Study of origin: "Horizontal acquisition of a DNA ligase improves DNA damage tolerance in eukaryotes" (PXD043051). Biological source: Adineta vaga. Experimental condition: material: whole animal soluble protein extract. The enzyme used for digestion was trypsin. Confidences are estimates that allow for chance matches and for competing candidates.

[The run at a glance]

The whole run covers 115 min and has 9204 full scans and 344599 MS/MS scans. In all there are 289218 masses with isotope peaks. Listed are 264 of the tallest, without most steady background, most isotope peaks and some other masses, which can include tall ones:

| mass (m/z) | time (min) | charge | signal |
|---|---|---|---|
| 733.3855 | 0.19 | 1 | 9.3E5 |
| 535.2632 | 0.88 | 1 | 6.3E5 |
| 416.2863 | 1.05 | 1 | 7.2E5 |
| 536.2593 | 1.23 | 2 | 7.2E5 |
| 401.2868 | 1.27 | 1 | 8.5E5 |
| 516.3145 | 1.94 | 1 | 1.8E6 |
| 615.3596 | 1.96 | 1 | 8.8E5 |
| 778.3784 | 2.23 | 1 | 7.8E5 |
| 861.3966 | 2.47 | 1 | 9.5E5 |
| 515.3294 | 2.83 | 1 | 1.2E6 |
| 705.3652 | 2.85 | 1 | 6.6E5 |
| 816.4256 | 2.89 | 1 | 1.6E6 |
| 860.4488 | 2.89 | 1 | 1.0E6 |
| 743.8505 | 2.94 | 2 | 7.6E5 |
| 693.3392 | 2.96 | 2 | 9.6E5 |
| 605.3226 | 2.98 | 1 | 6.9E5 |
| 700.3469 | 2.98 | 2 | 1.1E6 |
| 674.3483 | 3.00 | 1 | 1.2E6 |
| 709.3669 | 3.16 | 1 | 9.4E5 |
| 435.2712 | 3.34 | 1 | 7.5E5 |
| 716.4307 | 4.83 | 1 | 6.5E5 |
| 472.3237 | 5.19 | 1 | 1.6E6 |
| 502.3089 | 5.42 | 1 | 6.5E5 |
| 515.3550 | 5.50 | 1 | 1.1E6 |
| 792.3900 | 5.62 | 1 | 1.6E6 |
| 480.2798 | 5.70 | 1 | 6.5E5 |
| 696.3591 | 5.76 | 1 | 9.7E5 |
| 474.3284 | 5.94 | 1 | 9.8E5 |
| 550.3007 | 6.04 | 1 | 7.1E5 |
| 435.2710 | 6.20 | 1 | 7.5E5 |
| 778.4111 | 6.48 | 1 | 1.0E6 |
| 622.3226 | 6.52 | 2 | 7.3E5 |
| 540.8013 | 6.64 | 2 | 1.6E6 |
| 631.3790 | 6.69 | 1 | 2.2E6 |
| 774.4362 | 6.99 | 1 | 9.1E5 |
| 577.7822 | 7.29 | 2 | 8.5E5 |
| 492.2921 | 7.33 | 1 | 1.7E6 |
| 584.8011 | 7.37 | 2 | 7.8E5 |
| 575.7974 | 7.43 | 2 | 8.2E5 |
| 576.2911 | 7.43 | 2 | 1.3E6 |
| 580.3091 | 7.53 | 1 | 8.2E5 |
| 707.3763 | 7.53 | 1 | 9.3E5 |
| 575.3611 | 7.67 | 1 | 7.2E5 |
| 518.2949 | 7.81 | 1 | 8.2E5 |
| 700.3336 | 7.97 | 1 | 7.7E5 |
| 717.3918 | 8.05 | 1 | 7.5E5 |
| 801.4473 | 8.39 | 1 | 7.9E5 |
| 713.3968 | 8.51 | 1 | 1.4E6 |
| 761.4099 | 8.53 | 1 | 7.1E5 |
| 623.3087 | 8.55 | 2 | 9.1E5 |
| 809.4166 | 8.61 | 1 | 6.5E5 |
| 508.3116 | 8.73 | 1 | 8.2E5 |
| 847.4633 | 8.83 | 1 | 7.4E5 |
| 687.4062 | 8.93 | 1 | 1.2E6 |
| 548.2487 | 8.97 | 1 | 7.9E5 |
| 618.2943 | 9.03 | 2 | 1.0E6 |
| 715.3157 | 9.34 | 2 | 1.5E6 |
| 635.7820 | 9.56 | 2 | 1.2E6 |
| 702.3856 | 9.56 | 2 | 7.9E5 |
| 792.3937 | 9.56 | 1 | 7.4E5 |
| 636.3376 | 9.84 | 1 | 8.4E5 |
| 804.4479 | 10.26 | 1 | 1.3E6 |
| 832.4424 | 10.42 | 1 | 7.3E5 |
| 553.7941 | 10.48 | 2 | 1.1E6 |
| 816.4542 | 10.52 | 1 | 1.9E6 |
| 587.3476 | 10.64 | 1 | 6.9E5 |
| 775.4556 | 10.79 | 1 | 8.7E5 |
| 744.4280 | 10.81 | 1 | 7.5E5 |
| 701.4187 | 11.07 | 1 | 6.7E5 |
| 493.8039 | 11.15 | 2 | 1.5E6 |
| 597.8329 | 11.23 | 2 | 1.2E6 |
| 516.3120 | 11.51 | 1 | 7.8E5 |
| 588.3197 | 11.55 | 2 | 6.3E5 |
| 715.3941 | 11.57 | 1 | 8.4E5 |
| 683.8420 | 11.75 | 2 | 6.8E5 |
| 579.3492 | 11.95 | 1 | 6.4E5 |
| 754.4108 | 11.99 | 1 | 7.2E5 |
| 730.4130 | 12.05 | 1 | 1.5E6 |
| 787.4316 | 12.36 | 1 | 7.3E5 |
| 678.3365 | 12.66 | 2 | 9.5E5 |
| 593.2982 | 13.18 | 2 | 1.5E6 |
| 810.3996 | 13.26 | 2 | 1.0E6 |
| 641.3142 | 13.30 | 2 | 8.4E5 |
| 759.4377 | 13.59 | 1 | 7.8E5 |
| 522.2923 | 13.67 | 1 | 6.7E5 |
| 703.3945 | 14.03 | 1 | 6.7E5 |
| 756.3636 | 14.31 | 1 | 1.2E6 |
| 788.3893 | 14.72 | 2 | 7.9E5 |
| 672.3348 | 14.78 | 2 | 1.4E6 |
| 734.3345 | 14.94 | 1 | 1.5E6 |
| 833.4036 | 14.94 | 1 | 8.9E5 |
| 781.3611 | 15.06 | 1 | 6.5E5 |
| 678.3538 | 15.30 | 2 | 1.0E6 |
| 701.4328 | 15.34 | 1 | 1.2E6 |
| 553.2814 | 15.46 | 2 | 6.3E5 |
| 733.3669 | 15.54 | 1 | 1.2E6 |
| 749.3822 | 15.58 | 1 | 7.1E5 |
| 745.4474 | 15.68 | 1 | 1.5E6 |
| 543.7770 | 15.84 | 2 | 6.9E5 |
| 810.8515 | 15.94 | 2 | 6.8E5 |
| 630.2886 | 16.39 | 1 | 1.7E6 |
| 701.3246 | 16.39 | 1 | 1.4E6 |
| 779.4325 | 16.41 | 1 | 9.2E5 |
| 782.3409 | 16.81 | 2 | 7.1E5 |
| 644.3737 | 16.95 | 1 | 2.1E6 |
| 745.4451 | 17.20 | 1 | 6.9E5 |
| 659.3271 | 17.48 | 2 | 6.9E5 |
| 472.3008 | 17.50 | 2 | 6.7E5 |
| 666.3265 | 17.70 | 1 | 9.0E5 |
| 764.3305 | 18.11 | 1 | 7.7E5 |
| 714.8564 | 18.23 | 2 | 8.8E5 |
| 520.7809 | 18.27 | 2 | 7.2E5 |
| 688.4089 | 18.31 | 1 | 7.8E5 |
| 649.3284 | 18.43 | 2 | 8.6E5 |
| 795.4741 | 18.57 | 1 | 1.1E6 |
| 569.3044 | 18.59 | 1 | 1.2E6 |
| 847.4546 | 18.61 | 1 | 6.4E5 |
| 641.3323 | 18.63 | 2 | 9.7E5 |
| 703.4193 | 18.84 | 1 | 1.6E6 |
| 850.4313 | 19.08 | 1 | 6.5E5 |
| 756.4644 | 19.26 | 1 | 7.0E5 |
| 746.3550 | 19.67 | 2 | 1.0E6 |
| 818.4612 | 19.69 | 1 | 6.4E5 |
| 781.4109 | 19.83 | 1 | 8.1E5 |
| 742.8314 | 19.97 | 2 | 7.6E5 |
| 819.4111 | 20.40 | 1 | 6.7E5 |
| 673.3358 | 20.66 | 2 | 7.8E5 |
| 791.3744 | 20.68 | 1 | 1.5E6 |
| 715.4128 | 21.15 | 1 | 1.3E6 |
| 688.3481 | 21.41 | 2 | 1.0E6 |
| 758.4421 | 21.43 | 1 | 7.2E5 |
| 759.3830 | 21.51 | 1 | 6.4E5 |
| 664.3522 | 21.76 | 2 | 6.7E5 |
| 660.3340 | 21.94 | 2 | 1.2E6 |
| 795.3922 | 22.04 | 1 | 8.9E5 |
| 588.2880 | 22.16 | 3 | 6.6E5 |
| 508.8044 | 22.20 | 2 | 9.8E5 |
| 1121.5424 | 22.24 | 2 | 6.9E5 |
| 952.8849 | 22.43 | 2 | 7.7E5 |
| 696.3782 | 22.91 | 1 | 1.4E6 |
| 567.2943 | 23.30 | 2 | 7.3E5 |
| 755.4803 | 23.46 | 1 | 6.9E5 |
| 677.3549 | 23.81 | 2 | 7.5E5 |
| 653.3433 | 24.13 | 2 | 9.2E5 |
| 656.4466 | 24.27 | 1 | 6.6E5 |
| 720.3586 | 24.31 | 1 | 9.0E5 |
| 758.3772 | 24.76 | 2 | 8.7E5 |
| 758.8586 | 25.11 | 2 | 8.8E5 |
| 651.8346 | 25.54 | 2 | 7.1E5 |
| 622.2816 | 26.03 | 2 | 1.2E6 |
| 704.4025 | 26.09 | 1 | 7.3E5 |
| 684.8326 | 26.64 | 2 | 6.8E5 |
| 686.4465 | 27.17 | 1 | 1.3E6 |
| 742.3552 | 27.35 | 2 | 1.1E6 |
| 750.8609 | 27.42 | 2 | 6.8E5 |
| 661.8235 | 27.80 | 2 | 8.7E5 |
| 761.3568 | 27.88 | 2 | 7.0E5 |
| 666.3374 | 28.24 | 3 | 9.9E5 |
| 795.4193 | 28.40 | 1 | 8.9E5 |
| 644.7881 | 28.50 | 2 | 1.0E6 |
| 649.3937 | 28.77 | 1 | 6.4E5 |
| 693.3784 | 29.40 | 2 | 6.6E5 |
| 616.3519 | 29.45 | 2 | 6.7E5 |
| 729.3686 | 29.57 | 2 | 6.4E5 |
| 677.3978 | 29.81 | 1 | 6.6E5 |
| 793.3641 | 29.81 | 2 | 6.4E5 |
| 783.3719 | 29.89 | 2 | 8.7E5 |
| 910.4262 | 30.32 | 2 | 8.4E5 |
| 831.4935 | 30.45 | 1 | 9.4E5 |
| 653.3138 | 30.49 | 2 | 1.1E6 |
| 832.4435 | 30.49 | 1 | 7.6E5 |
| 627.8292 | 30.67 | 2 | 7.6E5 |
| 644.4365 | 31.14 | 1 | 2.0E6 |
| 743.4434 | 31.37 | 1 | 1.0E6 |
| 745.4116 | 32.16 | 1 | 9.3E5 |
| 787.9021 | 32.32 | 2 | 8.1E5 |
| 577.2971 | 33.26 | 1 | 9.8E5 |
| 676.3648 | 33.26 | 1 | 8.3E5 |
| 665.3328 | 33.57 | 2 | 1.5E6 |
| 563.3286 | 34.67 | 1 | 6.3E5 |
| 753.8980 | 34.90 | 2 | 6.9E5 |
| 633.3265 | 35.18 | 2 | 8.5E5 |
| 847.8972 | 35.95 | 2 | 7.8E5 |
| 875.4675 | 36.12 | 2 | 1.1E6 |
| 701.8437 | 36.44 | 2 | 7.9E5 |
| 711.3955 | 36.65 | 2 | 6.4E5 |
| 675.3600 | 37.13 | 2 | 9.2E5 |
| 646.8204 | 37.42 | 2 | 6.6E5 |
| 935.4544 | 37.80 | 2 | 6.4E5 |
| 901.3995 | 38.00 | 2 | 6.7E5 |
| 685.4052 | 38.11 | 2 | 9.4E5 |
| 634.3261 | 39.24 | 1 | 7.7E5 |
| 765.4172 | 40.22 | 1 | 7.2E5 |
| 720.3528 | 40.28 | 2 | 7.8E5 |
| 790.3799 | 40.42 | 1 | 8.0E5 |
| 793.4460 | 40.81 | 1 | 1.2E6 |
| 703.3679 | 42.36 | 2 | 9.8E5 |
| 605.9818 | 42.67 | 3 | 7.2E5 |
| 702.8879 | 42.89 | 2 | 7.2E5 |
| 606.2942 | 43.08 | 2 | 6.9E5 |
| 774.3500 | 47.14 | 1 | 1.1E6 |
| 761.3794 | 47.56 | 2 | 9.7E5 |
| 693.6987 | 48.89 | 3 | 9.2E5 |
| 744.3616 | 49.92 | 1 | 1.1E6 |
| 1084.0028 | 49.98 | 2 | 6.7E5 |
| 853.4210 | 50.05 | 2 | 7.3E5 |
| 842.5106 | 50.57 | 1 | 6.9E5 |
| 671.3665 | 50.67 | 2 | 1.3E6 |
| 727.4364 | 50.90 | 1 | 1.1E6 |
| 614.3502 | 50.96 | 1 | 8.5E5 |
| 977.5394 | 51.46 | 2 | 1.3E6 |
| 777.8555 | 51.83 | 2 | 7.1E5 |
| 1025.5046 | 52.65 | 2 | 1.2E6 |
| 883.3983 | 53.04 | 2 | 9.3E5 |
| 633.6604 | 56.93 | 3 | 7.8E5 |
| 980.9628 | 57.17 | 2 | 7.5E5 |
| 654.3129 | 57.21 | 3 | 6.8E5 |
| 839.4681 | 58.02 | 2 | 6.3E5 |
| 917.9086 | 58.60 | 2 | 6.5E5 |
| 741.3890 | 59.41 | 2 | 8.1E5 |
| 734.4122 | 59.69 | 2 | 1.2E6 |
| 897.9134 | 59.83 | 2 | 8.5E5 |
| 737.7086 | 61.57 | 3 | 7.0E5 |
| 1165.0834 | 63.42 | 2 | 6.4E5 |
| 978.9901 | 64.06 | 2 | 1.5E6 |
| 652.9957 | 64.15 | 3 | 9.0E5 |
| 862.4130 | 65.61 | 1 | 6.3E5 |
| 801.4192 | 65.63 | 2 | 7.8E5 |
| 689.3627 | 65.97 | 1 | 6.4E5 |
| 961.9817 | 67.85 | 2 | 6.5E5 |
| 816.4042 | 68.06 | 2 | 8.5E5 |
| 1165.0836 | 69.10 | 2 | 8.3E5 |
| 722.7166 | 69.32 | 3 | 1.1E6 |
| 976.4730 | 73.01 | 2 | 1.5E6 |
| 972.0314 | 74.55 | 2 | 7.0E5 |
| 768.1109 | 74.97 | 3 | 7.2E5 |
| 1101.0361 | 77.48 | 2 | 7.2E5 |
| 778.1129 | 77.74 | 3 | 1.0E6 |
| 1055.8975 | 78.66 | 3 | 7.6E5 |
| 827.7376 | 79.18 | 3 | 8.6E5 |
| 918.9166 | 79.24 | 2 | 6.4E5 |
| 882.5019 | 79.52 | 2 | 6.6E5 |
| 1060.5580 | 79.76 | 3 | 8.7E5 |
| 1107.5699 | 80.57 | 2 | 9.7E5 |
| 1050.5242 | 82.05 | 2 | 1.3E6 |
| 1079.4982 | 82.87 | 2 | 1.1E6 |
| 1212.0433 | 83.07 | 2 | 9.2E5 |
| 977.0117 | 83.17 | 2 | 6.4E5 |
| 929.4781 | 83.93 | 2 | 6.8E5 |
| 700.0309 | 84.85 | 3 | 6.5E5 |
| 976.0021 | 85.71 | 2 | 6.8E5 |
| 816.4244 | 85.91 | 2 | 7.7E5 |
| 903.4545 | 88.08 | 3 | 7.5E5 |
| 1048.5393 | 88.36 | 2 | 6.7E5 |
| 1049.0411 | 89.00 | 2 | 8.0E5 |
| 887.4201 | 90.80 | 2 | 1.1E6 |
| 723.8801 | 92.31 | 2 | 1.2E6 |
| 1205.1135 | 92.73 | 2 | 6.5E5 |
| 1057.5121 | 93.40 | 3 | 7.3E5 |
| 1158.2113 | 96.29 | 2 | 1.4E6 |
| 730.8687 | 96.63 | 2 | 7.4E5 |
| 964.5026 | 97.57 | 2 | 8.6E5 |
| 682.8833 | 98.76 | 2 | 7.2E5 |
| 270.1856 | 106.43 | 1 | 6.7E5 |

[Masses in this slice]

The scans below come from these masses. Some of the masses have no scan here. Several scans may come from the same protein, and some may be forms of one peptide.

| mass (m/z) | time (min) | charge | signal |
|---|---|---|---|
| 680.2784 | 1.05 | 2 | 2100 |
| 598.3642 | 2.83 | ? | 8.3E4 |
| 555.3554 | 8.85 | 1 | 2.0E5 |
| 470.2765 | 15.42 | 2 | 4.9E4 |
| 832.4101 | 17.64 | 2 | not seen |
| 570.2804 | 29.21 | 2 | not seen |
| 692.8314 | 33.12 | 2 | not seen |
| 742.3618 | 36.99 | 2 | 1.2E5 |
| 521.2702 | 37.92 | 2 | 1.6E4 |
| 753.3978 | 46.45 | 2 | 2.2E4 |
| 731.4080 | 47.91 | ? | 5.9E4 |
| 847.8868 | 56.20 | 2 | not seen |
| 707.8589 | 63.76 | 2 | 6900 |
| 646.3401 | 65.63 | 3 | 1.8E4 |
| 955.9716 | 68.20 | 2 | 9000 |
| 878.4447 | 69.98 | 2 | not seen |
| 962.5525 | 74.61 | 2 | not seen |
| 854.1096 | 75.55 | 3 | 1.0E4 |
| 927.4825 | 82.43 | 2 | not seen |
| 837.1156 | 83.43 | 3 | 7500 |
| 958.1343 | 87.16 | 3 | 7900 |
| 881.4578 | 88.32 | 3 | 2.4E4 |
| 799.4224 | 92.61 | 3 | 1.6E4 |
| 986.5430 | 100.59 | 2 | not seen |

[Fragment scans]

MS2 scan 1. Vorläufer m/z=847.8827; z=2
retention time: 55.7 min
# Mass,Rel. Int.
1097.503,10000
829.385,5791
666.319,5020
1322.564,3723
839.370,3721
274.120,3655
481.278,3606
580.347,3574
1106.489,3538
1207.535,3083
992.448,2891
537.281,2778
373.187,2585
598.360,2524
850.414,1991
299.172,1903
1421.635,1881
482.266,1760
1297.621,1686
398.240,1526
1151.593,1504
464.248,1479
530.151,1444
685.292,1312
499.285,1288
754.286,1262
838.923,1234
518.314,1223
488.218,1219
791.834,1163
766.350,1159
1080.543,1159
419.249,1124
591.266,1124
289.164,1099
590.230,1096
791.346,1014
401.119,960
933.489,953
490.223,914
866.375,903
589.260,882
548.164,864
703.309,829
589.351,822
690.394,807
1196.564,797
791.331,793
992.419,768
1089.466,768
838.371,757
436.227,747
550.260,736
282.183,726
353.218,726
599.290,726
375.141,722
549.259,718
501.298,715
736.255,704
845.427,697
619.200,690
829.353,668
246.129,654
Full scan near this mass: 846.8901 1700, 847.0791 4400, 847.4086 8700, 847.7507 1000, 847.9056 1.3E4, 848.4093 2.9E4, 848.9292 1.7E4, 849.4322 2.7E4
Candidates, best first:
#1 LC[Carbamidomethyl]VDTNYYETFNR, 90%
Annotated peaks:
289.164,y2
436.227,y3
537.281,y4
666.319,y5
829.385,y6
992.448,y7
1106.489,y8
1207.535,y9
1322.564,y10
1421.635,y11
791.331,y12²⁺
274.120,b2
373.187,b3
488.218,b4
589.260,b5
703.309,b6
866.375,b7
1089.466,y8-NH3
685.292,b6-H2O
246.129,a2
838.371,a7
839.370,parent-NH3²⁺
791.834,y12²⁺ iso1
Further peaks fit a co-eluting peptide: QAVVTVPAYFNDSQR (2+), giving b3 299.172, b4 398.240, b5 499.285, b6 598.360, y6 766.350, y9 1097.503, y10 1196.564, y11 1297.621

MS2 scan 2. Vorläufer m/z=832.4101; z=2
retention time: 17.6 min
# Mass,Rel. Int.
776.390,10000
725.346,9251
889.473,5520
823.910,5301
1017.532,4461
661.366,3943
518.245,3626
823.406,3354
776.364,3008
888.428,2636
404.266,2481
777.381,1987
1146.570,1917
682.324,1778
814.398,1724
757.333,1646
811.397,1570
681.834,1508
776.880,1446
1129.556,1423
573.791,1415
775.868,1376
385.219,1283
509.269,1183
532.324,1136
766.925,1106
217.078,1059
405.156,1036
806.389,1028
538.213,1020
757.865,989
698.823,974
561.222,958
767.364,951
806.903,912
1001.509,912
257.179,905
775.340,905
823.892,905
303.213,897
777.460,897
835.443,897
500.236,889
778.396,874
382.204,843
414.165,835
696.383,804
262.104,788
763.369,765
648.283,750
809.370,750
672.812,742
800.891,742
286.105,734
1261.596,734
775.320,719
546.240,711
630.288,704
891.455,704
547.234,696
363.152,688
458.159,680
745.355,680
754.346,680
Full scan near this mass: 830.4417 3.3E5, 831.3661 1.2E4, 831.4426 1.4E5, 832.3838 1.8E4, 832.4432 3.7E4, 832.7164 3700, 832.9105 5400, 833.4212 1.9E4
Candidates, best first:
#1 LTSTDEQIDEQTKR, 99%
Annotated peaks:
303.213,y2
404.266,y3
532.324,y4
661.366,y5
776.390,y6
889.473,y7
1017.532,y8
509.269,y8²⁺
1146.570,y9
573.791,y9²⁺
1261.596,y10
681.834,y11²⁺
725.346,y12²⁺
775.868,y13²⁺
518.245,b5
775.340,b7
888.428,b8
745.355,b13²⁺
1129.556,y9-NH3
672.812,y11-H2O²⁺
767.364,y13-NH3²⁺
500.236,b5-H2O
757.333,b7-H2O
823.406,parent-H2O²⁺
823.892,parent-NH3²⁺
823.910,parent-H2O²⁺ iso1

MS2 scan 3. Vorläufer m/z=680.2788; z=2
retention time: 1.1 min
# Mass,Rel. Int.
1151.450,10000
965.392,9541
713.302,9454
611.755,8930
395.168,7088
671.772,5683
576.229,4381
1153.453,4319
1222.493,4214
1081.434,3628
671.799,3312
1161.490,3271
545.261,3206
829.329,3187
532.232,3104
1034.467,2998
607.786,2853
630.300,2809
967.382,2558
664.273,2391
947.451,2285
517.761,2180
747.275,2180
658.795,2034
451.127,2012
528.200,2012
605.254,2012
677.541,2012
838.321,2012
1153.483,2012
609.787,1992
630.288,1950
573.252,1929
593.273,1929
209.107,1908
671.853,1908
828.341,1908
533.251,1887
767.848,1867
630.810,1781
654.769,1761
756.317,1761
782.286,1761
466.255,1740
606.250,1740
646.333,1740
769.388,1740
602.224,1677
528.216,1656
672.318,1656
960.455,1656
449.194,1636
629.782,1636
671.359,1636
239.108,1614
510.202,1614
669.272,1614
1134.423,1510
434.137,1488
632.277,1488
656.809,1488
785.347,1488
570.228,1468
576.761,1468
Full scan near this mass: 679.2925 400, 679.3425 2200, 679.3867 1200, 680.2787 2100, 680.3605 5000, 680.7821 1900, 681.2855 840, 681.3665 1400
Candidates, best first:
#1 HAADHDTYGC[Carbamidomethyl]GR, 99%
Annotated peaks:
449.194,y4
713.302,y6
828.341,y7
965.392,y8
1151.450,y10
576.229,y10²⁺
1222.493,y11
611.755,y11²⁺
209.107,b2
395.168,b4
532.232,b5
1134.423,y10-NH3
671.772,parent-NH3²⁺

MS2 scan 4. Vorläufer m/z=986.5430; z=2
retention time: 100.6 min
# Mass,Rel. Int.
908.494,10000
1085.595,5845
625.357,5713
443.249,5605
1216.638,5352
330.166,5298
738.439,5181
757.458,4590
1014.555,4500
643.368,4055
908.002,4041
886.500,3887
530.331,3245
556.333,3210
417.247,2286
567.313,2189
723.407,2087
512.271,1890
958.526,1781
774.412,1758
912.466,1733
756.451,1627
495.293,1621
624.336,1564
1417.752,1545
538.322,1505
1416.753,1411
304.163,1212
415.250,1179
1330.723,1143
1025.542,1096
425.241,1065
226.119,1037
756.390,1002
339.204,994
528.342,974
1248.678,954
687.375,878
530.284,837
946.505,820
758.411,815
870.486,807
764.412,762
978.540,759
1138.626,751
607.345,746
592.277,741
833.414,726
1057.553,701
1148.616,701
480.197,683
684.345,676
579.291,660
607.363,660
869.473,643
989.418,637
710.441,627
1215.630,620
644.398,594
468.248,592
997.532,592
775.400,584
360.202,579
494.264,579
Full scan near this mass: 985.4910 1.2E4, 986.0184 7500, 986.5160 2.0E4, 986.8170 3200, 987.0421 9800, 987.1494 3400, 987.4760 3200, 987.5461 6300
Candidates, best first:
#1 SLEILSLMAQELNLIER, 99%
Annotated peaks:
304.163,y2
417.247,y3
530.331,y4
757.458,y6
886.500,y7
1014.555,y8
1085.595,y9
1216.638,y10
1416.753,y12
330.166,b3
443.249,b4
556.333,b5
643.368,b6
756.451,b7
958.526,b9
1215.630,b11
997.532,y8-NH3
425.241,b4-H2O
538.322,b5-H2O
625.357,b6-H2O
738.439,b7-H2O
869.473,b8-H2O
528.342,a5
1417.752,y12 iso1
Further peaks fit a co-eluting peptide: WEYLQLILEVYQFAR (2+), giving b4 592.277, y5 684.345, b6 833.414, b7 946.505, y8 1025.542, y9 1138.626

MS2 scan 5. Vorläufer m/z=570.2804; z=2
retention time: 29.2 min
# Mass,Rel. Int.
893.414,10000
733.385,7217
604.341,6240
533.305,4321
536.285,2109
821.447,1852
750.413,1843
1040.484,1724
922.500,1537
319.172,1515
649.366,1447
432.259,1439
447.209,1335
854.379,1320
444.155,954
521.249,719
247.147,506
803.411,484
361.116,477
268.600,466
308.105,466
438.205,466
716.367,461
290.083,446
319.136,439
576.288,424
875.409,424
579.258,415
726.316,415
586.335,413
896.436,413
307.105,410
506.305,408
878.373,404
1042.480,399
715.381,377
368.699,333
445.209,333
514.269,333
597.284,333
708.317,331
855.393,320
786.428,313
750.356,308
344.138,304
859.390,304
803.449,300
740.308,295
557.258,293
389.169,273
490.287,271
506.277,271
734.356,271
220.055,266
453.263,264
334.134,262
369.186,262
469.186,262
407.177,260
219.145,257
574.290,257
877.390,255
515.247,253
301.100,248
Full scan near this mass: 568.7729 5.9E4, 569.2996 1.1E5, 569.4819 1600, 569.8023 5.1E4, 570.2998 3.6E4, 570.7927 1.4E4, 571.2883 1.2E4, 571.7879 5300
Candidates, best first:
#1 VFC[Carbamidomethyl]EATIGSR, 99%
Annotated peaks:
319.172,y3
432.259,y4
533.305,y5
604.341,y6
733.385,y7
893.414,y8
447.209,y8²⁺
1040.484,y9
247.147,b2
407.177,b3
586.335,y6-H2O
715.381,y7-H2O
716.367,y7-NH3
875.409,y8-H2O
438.205,y8-H2O²⁺
389.169,b3-H2O
219.145,a2
290.083,internal-C[Carbamidomethyl]E
308.105,internal-FC[Carbamidomethyl]
361.116,internal-C[Carbamidomethyl]EA

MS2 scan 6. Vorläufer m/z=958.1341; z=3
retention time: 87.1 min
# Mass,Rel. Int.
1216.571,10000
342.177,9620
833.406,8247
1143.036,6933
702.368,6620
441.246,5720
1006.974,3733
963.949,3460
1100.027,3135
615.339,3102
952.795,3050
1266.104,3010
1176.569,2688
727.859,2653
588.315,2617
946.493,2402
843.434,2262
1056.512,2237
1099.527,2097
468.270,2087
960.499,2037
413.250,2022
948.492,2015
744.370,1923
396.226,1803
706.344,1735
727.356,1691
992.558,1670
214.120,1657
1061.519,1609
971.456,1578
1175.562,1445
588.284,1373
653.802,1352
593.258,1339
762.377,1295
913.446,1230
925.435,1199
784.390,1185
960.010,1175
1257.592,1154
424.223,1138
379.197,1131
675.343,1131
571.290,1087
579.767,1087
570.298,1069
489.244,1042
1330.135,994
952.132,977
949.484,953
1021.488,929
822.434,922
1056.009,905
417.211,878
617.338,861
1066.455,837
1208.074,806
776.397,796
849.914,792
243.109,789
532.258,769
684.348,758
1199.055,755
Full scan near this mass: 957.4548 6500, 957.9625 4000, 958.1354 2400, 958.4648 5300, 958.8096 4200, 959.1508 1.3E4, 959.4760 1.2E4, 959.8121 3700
Candidates, best first:
#1 VNQVFSSVADKYDLMNDVMSFGIHR, 99%
Annotated peaks:
946.493,y8
1061.519,y9
1175.562,y10
588.284,y10²⁺
653.802,y11²⁺
913.446,y15²⁺
1056.009,y18²⁺
1099.527,y19²⁺
1143.036,y20²⁺
1216.571,y21²⁺
1266.104,y22²⁺
1330.135,y23²⁺
214.120,b2
342.177,b3
441.246,b4
588.315,b5
675.343,b6
762.377,b7
727.356,b13²⁺
963.949,b17²⁺
579.767,y10-NH3²⁺
1208.074,y21-NH3²⁺
1257.592,y22-NH3²⁺
570.298,b5-H2O
571.290,b5-NH3
744.370,b7-H2O
843.434,b8-H2O
413.250,a4
952.132,parent-H2O³⁺
243.109,internal-NQ
489.244,internal-NQVF
727.859,b13²⁺ iso1
1056.512,y18²⁺ iso1
1100.027,y19²⁺ iso1

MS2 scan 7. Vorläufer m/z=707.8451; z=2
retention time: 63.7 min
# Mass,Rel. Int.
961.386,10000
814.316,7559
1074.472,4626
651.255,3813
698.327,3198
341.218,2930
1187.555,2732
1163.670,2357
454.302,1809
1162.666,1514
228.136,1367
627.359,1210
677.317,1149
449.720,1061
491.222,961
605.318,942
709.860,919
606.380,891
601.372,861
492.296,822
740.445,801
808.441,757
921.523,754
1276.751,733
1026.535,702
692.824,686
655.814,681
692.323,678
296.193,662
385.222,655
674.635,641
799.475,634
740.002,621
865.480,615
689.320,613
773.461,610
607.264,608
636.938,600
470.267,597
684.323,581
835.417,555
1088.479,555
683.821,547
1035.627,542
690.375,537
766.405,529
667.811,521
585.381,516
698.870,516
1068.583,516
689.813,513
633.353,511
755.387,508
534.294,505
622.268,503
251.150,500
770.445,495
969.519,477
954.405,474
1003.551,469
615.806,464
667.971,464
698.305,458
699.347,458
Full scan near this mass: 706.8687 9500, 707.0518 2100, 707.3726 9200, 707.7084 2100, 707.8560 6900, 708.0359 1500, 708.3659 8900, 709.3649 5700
Candidates, best first:
#1 NILLFYC[Carbamidomethyl]SNDR, 99%
Annotated peaks:
491.222,y4
651.255,y5
814.316,y6
961.386,y7
1074.472,y8
1187.555,y9
228.136,b2
341.218,b3
454.302,b4
601.372,b5

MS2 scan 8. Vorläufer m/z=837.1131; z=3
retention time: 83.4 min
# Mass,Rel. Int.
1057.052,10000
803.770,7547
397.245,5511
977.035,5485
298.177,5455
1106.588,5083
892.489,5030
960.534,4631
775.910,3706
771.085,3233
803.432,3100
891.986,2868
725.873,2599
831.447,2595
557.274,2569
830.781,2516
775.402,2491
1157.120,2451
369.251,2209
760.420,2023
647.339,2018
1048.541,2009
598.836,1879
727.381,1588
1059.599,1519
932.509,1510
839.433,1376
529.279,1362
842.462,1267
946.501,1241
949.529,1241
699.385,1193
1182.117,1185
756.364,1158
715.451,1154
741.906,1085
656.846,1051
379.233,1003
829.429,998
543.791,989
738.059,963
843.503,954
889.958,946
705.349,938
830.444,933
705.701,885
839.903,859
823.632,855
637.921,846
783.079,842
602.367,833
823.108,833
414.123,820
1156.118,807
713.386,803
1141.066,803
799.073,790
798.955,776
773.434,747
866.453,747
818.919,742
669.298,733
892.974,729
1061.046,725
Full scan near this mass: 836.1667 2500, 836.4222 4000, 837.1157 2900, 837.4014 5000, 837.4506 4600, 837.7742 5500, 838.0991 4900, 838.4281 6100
Candidates, best first:
#1 TPVVC[Carbamidomethyl]GITSLGLDHVSILGNTIDK, 99%
Annotated peaks:
647.339,y6
760.420,y7
960.534,y9
1059.599,y10
598.836,y11²⁺
891.986,y17²⁺
977.035,y19²⁺
1057.052,y20²⁺
1106.588,y21²⁺
738.059,y21³⁺
1156.118,y22²⁺
771.085,y22³⁺
803.432,y23³⁺
298.177,b3
397.245,b4
557.274,b5
727.381,b7
725.873,b14²⁺
775.402,b15²⁺
818.919,b16²⁺
1182.117,b23²⁺
1048.541,y20-NH3²⁺
379.233,b4-H2O
866.453,b17-H2O²⁺
369.251,a4
529.279,a5
699.385,a7
831.447,parent-NH3³⁺
775.910,b15²⁺ iso1
803.770,y23³⁺ iso1
892.489,y17²⁺ iso1

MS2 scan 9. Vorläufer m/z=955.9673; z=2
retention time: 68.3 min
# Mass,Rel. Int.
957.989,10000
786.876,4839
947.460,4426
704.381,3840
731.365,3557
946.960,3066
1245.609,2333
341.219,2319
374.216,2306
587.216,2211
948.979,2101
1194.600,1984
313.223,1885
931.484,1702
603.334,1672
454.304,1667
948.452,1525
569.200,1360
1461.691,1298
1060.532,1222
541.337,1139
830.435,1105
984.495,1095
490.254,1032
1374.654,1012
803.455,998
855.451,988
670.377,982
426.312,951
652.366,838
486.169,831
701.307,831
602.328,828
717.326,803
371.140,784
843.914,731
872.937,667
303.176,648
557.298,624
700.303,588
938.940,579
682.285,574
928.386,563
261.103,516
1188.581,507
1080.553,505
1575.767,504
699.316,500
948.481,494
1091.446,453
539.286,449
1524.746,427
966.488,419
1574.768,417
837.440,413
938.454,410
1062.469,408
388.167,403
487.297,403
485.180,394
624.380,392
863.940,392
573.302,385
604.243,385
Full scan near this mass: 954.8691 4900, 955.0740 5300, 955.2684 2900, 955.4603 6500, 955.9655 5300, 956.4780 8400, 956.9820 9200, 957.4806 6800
Candidates, best first:
#1 QC[Carbamidomethyl]VDTINNYVTLDDLK, 99%
Annotated peaks:
490.254,y4
603.334,y5
704.381,y6
803.455,y7
1080.553,y9
1194.600,y10
388.167,b3
604.243,b5
717.326,b6
371.140,b3-NH3
485.180,b4-H2O
486.169,b4-NH3
587.216,b5-NH3
699.316,b6-H2O
700.303,b6-NH3
928.386,b8-NH3
1091.446,b9-NH3
261.103,a2
946.960,parent-H2O²⁺
947.460,parent-NH3²⁺

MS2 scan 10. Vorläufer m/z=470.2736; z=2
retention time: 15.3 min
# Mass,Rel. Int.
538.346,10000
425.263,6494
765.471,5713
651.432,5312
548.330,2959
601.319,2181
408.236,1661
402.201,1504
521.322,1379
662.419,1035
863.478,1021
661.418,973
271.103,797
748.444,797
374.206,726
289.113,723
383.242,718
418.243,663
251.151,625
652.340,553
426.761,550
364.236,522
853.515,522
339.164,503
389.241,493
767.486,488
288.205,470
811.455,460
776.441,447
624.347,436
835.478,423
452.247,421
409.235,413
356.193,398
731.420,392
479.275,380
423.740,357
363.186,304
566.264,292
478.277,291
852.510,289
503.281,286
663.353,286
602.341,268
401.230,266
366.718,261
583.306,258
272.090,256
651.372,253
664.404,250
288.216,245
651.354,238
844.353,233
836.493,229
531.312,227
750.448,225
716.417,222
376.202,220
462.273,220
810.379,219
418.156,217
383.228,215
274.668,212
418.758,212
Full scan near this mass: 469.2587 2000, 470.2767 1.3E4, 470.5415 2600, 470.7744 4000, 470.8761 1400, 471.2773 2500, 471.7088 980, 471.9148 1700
Candidates, best first:
#1 SSNLIHIR, 95%
#2 SSNIIHIR, 5%
Annotated peaks (top candidate):
288.205,y2
425.263,y3
538.346,y4
651.432,y5
765.471,y6
383.242,y6²⁺
852.510,y7
426.761,y7²⁺
289.113,b3
402.201,b4
652.340,b6
408.236,y3-NH3
521.322,y4-NH3
748.444,y6-NH3
835.478,y7-NH3
418.243,y7-NH3²⁺
271.103,b3-H2O
272.090,b3-NH3
374.206,b7-H2O²⁺
624.347,a6
251.151,internal-IH
364.236,internal-LIH
478.277,internal-NLIH

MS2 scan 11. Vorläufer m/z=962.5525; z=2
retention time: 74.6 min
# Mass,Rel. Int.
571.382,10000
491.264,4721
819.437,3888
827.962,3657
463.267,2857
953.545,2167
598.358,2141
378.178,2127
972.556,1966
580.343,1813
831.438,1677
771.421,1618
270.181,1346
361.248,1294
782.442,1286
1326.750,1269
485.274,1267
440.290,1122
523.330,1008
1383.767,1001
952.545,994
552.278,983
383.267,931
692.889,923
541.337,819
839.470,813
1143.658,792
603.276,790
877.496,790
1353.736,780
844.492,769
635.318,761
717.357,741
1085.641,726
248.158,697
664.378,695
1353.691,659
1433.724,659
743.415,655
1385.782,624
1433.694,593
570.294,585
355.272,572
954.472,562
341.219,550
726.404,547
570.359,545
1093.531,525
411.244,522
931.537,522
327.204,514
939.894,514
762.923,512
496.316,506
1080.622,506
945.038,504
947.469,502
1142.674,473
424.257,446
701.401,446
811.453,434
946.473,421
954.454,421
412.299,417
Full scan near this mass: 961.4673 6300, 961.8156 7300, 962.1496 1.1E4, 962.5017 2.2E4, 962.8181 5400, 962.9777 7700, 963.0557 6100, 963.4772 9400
Candidates, best first:
#1 VAVIGTGPSGVQC[Propionamide]IPIITK, 70%
Annotated peaks:
248.158,y2
361.248,y3
571.382,y5
1085.641,y9
1142.674,y10
1326.750,y12
1383.767,y13
771.421,y15²⁺
827.962,y16²⁺
877.496,y17²⁺
270.181,b3
383.267,b4
440.290,b5
541.337,b6
598.358,b7
782.442,b9
839.470,b10
1353.736,b14
762.923,y15-NH3²⁺
819.437,y16-NH3²⁺
523.330,b6-H2O
580.343,b7-H2O
1433.724,b15-NH3
355.272,a4
570.359,a7
953.545,parent-H2O²⁺
341.219,internal-AVIG

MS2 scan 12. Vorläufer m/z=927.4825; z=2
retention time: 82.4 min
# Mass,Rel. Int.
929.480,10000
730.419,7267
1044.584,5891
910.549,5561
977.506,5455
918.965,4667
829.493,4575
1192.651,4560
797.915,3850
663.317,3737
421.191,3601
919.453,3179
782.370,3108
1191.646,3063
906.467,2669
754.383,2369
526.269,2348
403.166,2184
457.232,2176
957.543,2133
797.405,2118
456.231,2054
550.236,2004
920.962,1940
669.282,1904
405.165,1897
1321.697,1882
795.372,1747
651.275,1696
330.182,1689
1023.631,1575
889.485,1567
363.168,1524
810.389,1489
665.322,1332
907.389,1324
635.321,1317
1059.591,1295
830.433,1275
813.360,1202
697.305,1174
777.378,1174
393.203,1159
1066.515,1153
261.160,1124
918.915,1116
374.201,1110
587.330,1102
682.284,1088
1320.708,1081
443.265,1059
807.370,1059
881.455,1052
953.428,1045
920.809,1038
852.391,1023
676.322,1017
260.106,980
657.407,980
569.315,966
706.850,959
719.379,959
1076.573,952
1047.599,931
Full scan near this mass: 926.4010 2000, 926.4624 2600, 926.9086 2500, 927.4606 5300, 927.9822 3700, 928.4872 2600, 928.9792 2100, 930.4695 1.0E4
Candidates, best first:
#1 FLC[Carbamidomethyl]LEFSQVNNTLLR, 99%
Annotated peaks:
730.419,y6
829.493,y7
957.543,y8
1044.584,y9
1191.646,y10
1320.708,y11
797.405,y13²⁺
261.160,b2
421.191,b3
663.317,b5
810.389,b6
587.330,y10-H2O²⁺
393.203,a3
635.321,a5
918.965,parent-NH3²⁺
363.168,internal-FSQ
403.166,internal-C[Carbamidomethyl]LE
550.236,internal-C[Carbamidomethyl]LEF

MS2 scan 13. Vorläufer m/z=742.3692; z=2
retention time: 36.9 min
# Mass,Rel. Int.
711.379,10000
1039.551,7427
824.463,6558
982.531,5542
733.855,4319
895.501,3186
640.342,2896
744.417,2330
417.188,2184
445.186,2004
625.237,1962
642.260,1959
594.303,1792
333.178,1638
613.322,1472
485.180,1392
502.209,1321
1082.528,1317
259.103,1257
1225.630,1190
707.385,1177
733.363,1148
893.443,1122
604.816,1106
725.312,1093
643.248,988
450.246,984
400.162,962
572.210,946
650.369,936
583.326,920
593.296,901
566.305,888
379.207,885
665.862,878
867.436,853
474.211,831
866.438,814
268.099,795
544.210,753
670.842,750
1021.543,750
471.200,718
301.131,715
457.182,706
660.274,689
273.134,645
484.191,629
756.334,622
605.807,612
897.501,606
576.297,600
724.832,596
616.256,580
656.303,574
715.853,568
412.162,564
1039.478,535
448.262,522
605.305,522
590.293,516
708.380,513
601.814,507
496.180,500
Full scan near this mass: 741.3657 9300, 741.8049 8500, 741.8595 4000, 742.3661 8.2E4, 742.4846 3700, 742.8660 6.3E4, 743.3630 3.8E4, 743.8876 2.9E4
Candidates, best first:
#1 SGNWGSAIAAHIGDK, 99%
Annotated peaks:
640.342,y6
711.379,y7
824.463,y8
895.501,y9
982.531,y10
1039.551,y11
1225.630,y12
613.322,y12²⁺
259.103,b3
445.186,b4
502.209,b5
660.274,b7
1021.543,y11-H2O
604.816,y12-NH3²⁺
484.191,b5-H2O
485.180,b5-NH3
572.210,b6-NH3
642.260,b7-H2O
643.248,b7-NH3
756.334,b8-NH3
417.188,a4
474.211,a5
733.363,parent-H2O²⁺
733.855,parent-NH3²⁺
273.134,internal-NW-CO
301.131,internal-NW
379.207,internal-AHIG

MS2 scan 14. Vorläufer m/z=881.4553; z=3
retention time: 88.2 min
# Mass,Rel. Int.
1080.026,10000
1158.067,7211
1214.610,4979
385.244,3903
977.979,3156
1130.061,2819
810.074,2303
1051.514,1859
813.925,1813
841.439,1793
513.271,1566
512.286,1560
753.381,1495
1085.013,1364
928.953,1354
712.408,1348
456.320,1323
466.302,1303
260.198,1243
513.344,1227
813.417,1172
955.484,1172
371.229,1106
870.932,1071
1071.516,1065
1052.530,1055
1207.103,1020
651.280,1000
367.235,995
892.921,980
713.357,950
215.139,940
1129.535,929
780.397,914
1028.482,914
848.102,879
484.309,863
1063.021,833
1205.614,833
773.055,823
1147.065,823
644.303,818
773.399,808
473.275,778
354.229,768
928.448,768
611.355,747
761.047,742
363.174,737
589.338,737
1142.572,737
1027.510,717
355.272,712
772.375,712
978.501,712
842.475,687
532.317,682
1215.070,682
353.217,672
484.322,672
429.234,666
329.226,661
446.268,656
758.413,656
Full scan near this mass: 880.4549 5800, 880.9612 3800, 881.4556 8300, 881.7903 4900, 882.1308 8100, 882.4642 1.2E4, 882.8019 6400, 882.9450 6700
Candidates, best first:
#1 TLLGVGFVDDLKQDWNETVHDIK, 99%
Annotated peaks:
260.198,y2
512.286,y4
611.355,y5
712.408,y6
841.439,y7
955.484,y8
813.417,y13²⁺
870.932,y14²⁺
928.448,y15²⁺
977.979,y16²⁺
1051.514,y17²⁺
1080.026,y18²⁺
1158.067,y20²⁺
1214.610,y21²⁺
810.074,y21³⁺
215.139,b2
385.244,b4
484.309,b5
1071.516,y18-NH3²⁺
1205.614,y21-H2O²⁺
367.235,b4-H2O
466.302,b5-H2O
456.320,a5
813.925,y13²⁺ iso1
928.953,y15²⁺ iso1

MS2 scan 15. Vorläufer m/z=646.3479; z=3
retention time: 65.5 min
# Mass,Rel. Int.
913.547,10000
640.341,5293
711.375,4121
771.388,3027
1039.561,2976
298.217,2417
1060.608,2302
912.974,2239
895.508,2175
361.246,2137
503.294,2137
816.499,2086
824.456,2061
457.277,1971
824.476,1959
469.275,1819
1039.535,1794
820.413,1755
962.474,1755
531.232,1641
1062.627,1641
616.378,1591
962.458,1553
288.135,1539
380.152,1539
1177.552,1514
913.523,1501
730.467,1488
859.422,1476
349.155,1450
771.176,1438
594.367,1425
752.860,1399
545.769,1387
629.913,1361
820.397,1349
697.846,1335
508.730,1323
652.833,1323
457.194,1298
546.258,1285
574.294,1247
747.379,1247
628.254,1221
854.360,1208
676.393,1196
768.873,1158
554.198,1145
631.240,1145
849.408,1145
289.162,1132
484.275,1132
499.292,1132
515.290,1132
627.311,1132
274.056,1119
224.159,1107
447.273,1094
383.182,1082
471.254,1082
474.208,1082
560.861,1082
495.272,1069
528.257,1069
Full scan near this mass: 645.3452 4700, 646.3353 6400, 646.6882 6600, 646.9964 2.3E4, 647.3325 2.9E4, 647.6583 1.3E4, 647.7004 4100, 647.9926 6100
Relative to scan 13, this peptide measures about 453.30 Da heavier. Recurring here: that scan's y6, y7, y8, y9 and y11.
Candidates, best first:
#1 IAIVGSGNWGSAIAAHIGDK, 90%
Annotated peaks:
640.341,y6
711.375,y7
824.456,y8
895.508,y9
1039.561,y11
820.413,y17²⁺
298.217,b3

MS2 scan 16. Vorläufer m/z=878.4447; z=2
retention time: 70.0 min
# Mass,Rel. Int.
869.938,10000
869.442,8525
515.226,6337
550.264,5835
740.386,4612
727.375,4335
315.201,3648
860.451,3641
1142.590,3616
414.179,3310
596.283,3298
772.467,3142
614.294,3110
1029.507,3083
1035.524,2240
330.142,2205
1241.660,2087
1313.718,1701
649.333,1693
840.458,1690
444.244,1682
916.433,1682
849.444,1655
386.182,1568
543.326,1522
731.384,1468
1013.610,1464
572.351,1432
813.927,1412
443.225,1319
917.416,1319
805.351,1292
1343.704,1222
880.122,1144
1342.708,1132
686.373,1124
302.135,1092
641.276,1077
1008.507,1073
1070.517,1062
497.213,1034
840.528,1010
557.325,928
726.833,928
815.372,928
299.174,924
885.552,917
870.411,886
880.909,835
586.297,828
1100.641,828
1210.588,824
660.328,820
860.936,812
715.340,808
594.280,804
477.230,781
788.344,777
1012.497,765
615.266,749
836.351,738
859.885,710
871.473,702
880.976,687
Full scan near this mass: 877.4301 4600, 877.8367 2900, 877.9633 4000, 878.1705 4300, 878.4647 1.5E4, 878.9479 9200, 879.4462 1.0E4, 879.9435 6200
Candidates, best first:
#1 [Acetyl]-SFHTVIIDDELEPAK, 99%
Annotated peaks:
315.201,y3
444.244,y4
557.325,y5
686.373,y6
916.433,y8
1029.507,y9
1142.590,y10
1241.660,y11
1342.708,y12
740.386,y13²⁺
813.927,y14²⁺
414.179,b3
515.226,b4
614.294,b5
727.375,b6
840.458,b7
1070.517,b9
1012.497,y9-NH3
731.384,y13-H2O²⁺
497.213,b4-H2O
596.283,b5-H2O
386.182,a3
586.297,a5
869.442,parent-H2O²⁺
869.938,parent-NH3²⁺
1343.704,y12 iso1

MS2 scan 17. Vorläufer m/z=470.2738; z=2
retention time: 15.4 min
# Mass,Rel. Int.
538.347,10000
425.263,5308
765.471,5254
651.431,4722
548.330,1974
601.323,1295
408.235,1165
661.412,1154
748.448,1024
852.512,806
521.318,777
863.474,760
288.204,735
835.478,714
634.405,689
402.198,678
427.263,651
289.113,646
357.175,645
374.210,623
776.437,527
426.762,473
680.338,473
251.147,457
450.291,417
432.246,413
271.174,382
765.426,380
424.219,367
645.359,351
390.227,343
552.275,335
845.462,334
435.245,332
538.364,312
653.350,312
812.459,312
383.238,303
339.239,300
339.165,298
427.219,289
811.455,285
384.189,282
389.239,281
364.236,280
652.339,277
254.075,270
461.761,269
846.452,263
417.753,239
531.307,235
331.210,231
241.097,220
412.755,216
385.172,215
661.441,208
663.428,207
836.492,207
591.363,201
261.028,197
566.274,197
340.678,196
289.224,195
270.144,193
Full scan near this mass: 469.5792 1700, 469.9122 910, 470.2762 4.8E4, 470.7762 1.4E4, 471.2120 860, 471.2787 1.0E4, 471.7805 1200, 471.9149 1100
The same precursor as scan 10 and at about the same time. The peaks in common include scan 10's y2, y3, y4, y5, y6, y6²⁺, y7 and y7²⁺.
Candidates, best first:
#1 SSNLIHIR, 95%
#2 SSNIIHIR, 5%
Annotated peaks (top candidate):
288.204,y2
425.263,y3
538.347,y4
651.431,y5
765.471,y6
383.238,y6²⁺
852.512,y7
426.762,y7²⁺
289.113,b3
402.198,b4
652.339,b6
765.426,b7
271.174,y2-NH3
408.235,y3-NH3
521.318,y4-NH3
634.405,y5-NH3
748.448,y6-NH3
835.478,y7-NH3
417.753,y7-H2O²⁺
384.189,b4-H2O
385.172,b4-NH3
374.210,b7-H2O²⁺
461.761,parent-NH3²⁺
364.236,internal-LIH

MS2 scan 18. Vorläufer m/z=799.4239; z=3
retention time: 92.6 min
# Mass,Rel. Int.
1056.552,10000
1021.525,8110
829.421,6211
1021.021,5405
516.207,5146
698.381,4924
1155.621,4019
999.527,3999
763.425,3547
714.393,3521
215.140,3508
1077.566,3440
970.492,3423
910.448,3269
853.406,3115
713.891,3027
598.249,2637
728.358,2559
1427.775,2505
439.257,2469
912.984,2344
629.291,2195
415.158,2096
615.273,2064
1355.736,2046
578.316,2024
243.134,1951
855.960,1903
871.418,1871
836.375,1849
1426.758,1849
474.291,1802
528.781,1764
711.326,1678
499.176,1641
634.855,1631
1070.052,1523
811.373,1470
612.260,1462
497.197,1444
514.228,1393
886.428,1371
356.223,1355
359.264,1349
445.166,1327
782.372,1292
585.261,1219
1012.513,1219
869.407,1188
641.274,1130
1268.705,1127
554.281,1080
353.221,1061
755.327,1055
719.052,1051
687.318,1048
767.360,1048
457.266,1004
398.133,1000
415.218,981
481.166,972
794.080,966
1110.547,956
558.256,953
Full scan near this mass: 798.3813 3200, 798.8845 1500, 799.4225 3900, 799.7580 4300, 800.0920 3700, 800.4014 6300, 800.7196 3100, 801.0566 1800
Candidates, best first: not identified

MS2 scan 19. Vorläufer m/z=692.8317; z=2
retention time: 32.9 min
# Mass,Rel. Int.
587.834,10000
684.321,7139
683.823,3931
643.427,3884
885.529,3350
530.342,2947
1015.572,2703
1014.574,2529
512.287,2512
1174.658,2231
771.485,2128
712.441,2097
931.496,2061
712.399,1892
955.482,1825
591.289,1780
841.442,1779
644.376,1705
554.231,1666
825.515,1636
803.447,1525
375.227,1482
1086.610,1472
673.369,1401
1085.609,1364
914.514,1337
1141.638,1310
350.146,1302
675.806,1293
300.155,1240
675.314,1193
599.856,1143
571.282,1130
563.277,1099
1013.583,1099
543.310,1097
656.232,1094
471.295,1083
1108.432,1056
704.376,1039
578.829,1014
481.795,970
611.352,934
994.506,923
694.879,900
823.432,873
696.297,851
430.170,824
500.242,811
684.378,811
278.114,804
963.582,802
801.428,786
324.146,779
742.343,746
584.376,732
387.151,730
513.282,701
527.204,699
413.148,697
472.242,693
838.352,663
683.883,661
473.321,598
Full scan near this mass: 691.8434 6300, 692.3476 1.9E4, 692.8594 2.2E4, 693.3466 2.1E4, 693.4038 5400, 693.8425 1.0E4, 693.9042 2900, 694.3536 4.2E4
Relative to scan 14, the neutral mass is about 1257.70 Da lighter. The peaks in common include scan 14's y4, y5, y6, y7 and y8.
Candidates, best first:
#1 QDWNETVHDIK, 99%
Annotated peaks:
375.227,y3
512.287,y4
611.352,y5
712.399,y6
841.442,y7
955.482,y8
571.282,y9²⁺
430.170,b3
823.432,y7-H2O
413.148,b3-NH3
656.232,b5-NH3
1108.432,b9-NH3
554.231,b9-H2O²⁺
683.823,parent-H2O²⁺
684.321,parent-NH3²⁺

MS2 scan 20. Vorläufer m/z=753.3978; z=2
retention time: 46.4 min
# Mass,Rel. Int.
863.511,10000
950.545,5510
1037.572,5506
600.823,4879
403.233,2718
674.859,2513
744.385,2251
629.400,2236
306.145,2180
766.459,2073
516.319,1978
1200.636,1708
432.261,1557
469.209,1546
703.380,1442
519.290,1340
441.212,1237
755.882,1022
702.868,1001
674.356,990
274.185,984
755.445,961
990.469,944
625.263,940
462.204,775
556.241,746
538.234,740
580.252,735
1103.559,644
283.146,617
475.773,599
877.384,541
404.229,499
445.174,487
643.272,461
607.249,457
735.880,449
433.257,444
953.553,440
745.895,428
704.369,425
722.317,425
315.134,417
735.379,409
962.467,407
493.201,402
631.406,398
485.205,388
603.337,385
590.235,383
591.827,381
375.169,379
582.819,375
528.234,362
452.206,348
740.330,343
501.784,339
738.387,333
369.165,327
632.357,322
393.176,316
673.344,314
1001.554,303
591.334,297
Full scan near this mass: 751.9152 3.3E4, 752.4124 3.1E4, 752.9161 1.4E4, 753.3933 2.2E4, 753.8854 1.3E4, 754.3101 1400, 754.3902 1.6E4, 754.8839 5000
Candidates, best first:
#1 TGFYSSPHLIEVR, 99%
Annotated peaks:
274.185,y2
403.233,y3
516.319,y4
629.400,y5
766.459,y6
863.511,y7
432.261,y7²⁺
950.545,y8
475.773,y8²⁺
1037.572,y9
519.290,y9²⁺
1200.636,y10
600.823,y10²⁺
674.356,y11²⁺
702.868,y12²⁺
306.145,b3
469.209,b4
556.241,b5
643.272,b6
740.330,b7
877.384,b8
990.469,b9
1103.559,b10
538.234,b5-H2O
625.263,b6-H2O
722.317,b7-H2O
441.212,a4
744.385,parent-H2O²⁺
485.205,internal-FYSS

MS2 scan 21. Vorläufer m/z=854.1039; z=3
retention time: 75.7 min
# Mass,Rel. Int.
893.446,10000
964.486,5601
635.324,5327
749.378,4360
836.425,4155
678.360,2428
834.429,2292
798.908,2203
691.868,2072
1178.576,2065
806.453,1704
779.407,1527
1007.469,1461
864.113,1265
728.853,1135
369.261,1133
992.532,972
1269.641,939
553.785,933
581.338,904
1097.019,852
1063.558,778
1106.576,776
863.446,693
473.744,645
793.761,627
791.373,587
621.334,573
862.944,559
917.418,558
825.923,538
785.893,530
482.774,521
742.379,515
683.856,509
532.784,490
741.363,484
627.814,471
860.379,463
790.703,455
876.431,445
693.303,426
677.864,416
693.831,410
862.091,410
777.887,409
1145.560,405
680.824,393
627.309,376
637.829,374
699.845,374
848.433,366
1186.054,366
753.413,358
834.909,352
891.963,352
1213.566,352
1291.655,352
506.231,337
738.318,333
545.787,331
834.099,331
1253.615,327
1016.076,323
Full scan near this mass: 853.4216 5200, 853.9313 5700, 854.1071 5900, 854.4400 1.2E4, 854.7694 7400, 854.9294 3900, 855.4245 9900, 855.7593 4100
Candidates, best first:
#1 IVRPDPQWNYIDVAGGTGDIAFR, 99%
Annotated peaks:
621.334,y5
678.360,y6
779.407,y7
836.425,y8
893.446,y9
964.486,y10
1063.558,y11
1178.576,y12
1291.655,y13
369.261,b3
581.338,b5
806.453,b7
992.532,b8
1106.576,b9
553.785,b9²⁺
1269.641,b10
635.324,b10²⁺
691.868,b11²⁺
749.378,b12²⁺
798.908,b13²⁺
834.429,b14²⁺
862.944,b15²⁺
876.431,y9-NH3
473.744,y10-H2O²⁺
637.829,y13-NH3²⁺
825.923,b14-NH3²⁺
848.433,parent-NH3³⁺
738.318,internal-PDPQWN
863.446,b15²⁺ iso1

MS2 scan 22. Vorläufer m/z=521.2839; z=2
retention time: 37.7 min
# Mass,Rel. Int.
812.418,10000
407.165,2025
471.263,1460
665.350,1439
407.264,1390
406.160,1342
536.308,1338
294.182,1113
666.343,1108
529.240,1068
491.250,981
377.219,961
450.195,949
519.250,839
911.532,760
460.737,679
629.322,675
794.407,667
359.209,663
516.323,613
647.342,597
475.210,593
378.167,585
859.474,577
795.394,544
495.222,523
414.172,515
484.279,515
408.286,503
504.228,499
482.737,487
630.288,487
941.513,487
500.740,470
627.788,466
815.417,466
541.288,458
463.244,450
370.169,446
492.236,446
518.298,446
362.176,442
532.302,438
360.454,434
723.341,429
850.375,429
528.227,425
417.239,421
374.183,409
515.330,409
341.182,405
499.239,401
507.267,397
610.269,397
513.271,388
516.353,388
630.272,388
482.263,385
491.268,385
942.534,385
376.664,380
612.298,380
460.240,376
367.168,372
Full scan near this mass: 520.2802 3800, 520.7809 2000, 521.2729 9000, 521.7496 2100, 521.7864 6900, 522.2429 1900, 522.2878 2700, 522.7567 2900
Candidates, best first:
#1 TKFEFELK, 60%
Annotated peaks:
536.308,y4
665.350,y5
812.418,y6
377.219,b3
518.298,y4-H2O
647.342,y5-H2O
794.407,y6-H2O
795.394,y6-NH3
359.209,b3-H2O
406.160,internal-EFE

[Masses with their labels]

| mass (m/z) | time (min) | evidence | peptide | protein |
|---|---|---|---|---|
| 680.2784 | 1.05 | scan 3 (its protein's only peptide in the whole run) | HAADHDTYGC[Carbamidomethyl]GR | VWFA domain-containing protein (A0A815QRU1) (rests on one peptide) |
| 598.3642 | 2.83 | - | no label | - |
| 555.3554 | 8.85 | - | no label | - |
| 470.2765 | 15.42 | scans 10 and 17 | SSNLIHIR | SUI1 domain-containing protein (A0A814BHC1) |
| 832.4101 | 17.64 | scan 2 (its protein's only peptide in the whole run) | LTSTDEQIDEQTKR | Condensation domain-containing protein (A0A815IZW3) (rests on one peptide) |
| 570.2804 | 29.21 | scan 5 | VFC[Carbamidomethyl]EATIGSR | Glycerol-3-phosphate dehydrogenase [NAD(+)] (A0A814ZDZ3) |
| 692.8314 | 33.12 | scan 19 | QDWNETVHDIK | Uncharacterized protein (A0A814WK56) |
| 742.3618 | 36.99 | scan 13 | SGNWGSAIAAHIGDK | Glycerol-3-phosphate dehydrogenase [NAD(+)] (A0A814ZDZ3) |
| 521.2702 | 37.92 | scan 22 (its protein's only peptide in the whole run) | TKFEFELK (uncertain) | Uncharacterized protein (A0A818H9Z6), if the peptide is right (rests on one peptide) |
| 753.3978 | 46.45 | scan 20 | TGFYSSPHLIEVR | tetrahydrofolate synthase (A0A815YXK3) |
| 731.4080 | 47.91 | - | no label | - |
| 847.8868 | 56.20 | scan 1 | LC[Carbamidomethyl]VDTNYYETFNR | - |
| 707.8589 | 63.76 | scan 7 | NILLFYC[Carbamidomethyl]SNDR | tetrahydrofolate synthase (A0A815YXK3) |
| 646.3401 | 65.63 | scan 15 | IAIVGSGNWGSAIAAHIGDK | Glycerol-3-phosphate dehydrogenase [NAD(+)] (A0A814ZDZ3) |
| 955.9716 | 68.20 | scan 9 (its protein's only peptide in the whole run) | QC[Carbamidomethyl]VDTINNYVTLDDLK | MYND-type domain-containing protein (A0A814K5D5) (rests on one peptide) |
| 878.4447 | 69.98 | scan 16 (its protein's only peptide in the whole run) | [Acetyl]-SFHTVIIDDELEPAK | Uncharacterized protein (A0A815VQR5) (rests on one peptide) |
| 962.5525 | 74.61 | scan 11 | VAVIGTGPSGVQC[Propionamide]IPIITK (uncertain) | FAD/NAD(P)-binding domain-containing protein (A0A814W0D2), if the peptide is right |
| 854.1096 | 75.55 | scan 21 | IVRPDPQWNYIDVAGGTGDIAFR | a variant or close relative of 2-methoxy-6-polyprenyl-1,4-benzoquinol methylase, mitochondrial (A0A815KZI2) |
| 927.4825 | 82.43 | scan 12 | FLC[Carbamidomethyl]LEFSQVNNTLLR | 2-methoxy-6-polyprenyl-1,4-benzoquinol methylase, mitochondrial (A0A815KZI2) |
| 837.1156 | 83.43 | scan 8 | TPVVC[Carbamidomethyl]GITSLGLDHVSILGNTIDK | tetrahydrofolate synthase (A0A815YXK3) |
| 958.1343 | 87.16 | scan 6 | VNQVFSSVADKYDLMNDVMSFGIHR | 2-methoxy-6-polyprenyl-1,4-benzoquinol methylase, mitochondrial (A0A815KZI2) |
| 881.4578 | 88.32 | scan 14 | TLLGVGFVDDLKQDWNETVHDIK | Uncharacterized protein (A0A814WK56) |
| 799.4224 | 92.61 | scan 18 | no label | - |
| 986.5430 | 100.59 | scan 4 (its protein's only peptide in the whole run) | SLEILSLMAQELNLIER | Uncharacterized protein (A0A813YDI8) (rests on one peptide) |

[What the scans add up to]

- Scans 5, 13 and 15: 3 peptides of Glycerol-3-phosphate dehydrogenase [NAD(+)] (IZO911_LOCUS30880, A0A814ZDZ3, Adineta steineri). These scans cover residues 8-27 and 166-175 of its 358 residues.
- Scans 6, 12 and 21: 3 peptides of 2-methoxy-6-polyprenyl-1,4-benzoquinol methylase, mitochondrial (XAT740_LOCUS33897, A0A815KZI2, Adineta ricciae) or of its close relatives.
- Scans 7, 8 and 20: 3 peptides of tetrahydrofolate synthase (XAT740_LOCUS44908, A0A815YXK3, Adineta ricciae). These scans cover residues 242-254, 336-359 and 510-520 of its 1399 residues.
- Scans 14 and 19: 2 peptides of Uncharacterized protein (EDS130_LOCUS25499, A0A814WK56, Adineta ricciae). These scans cover residues 75-97 of its 208 residues.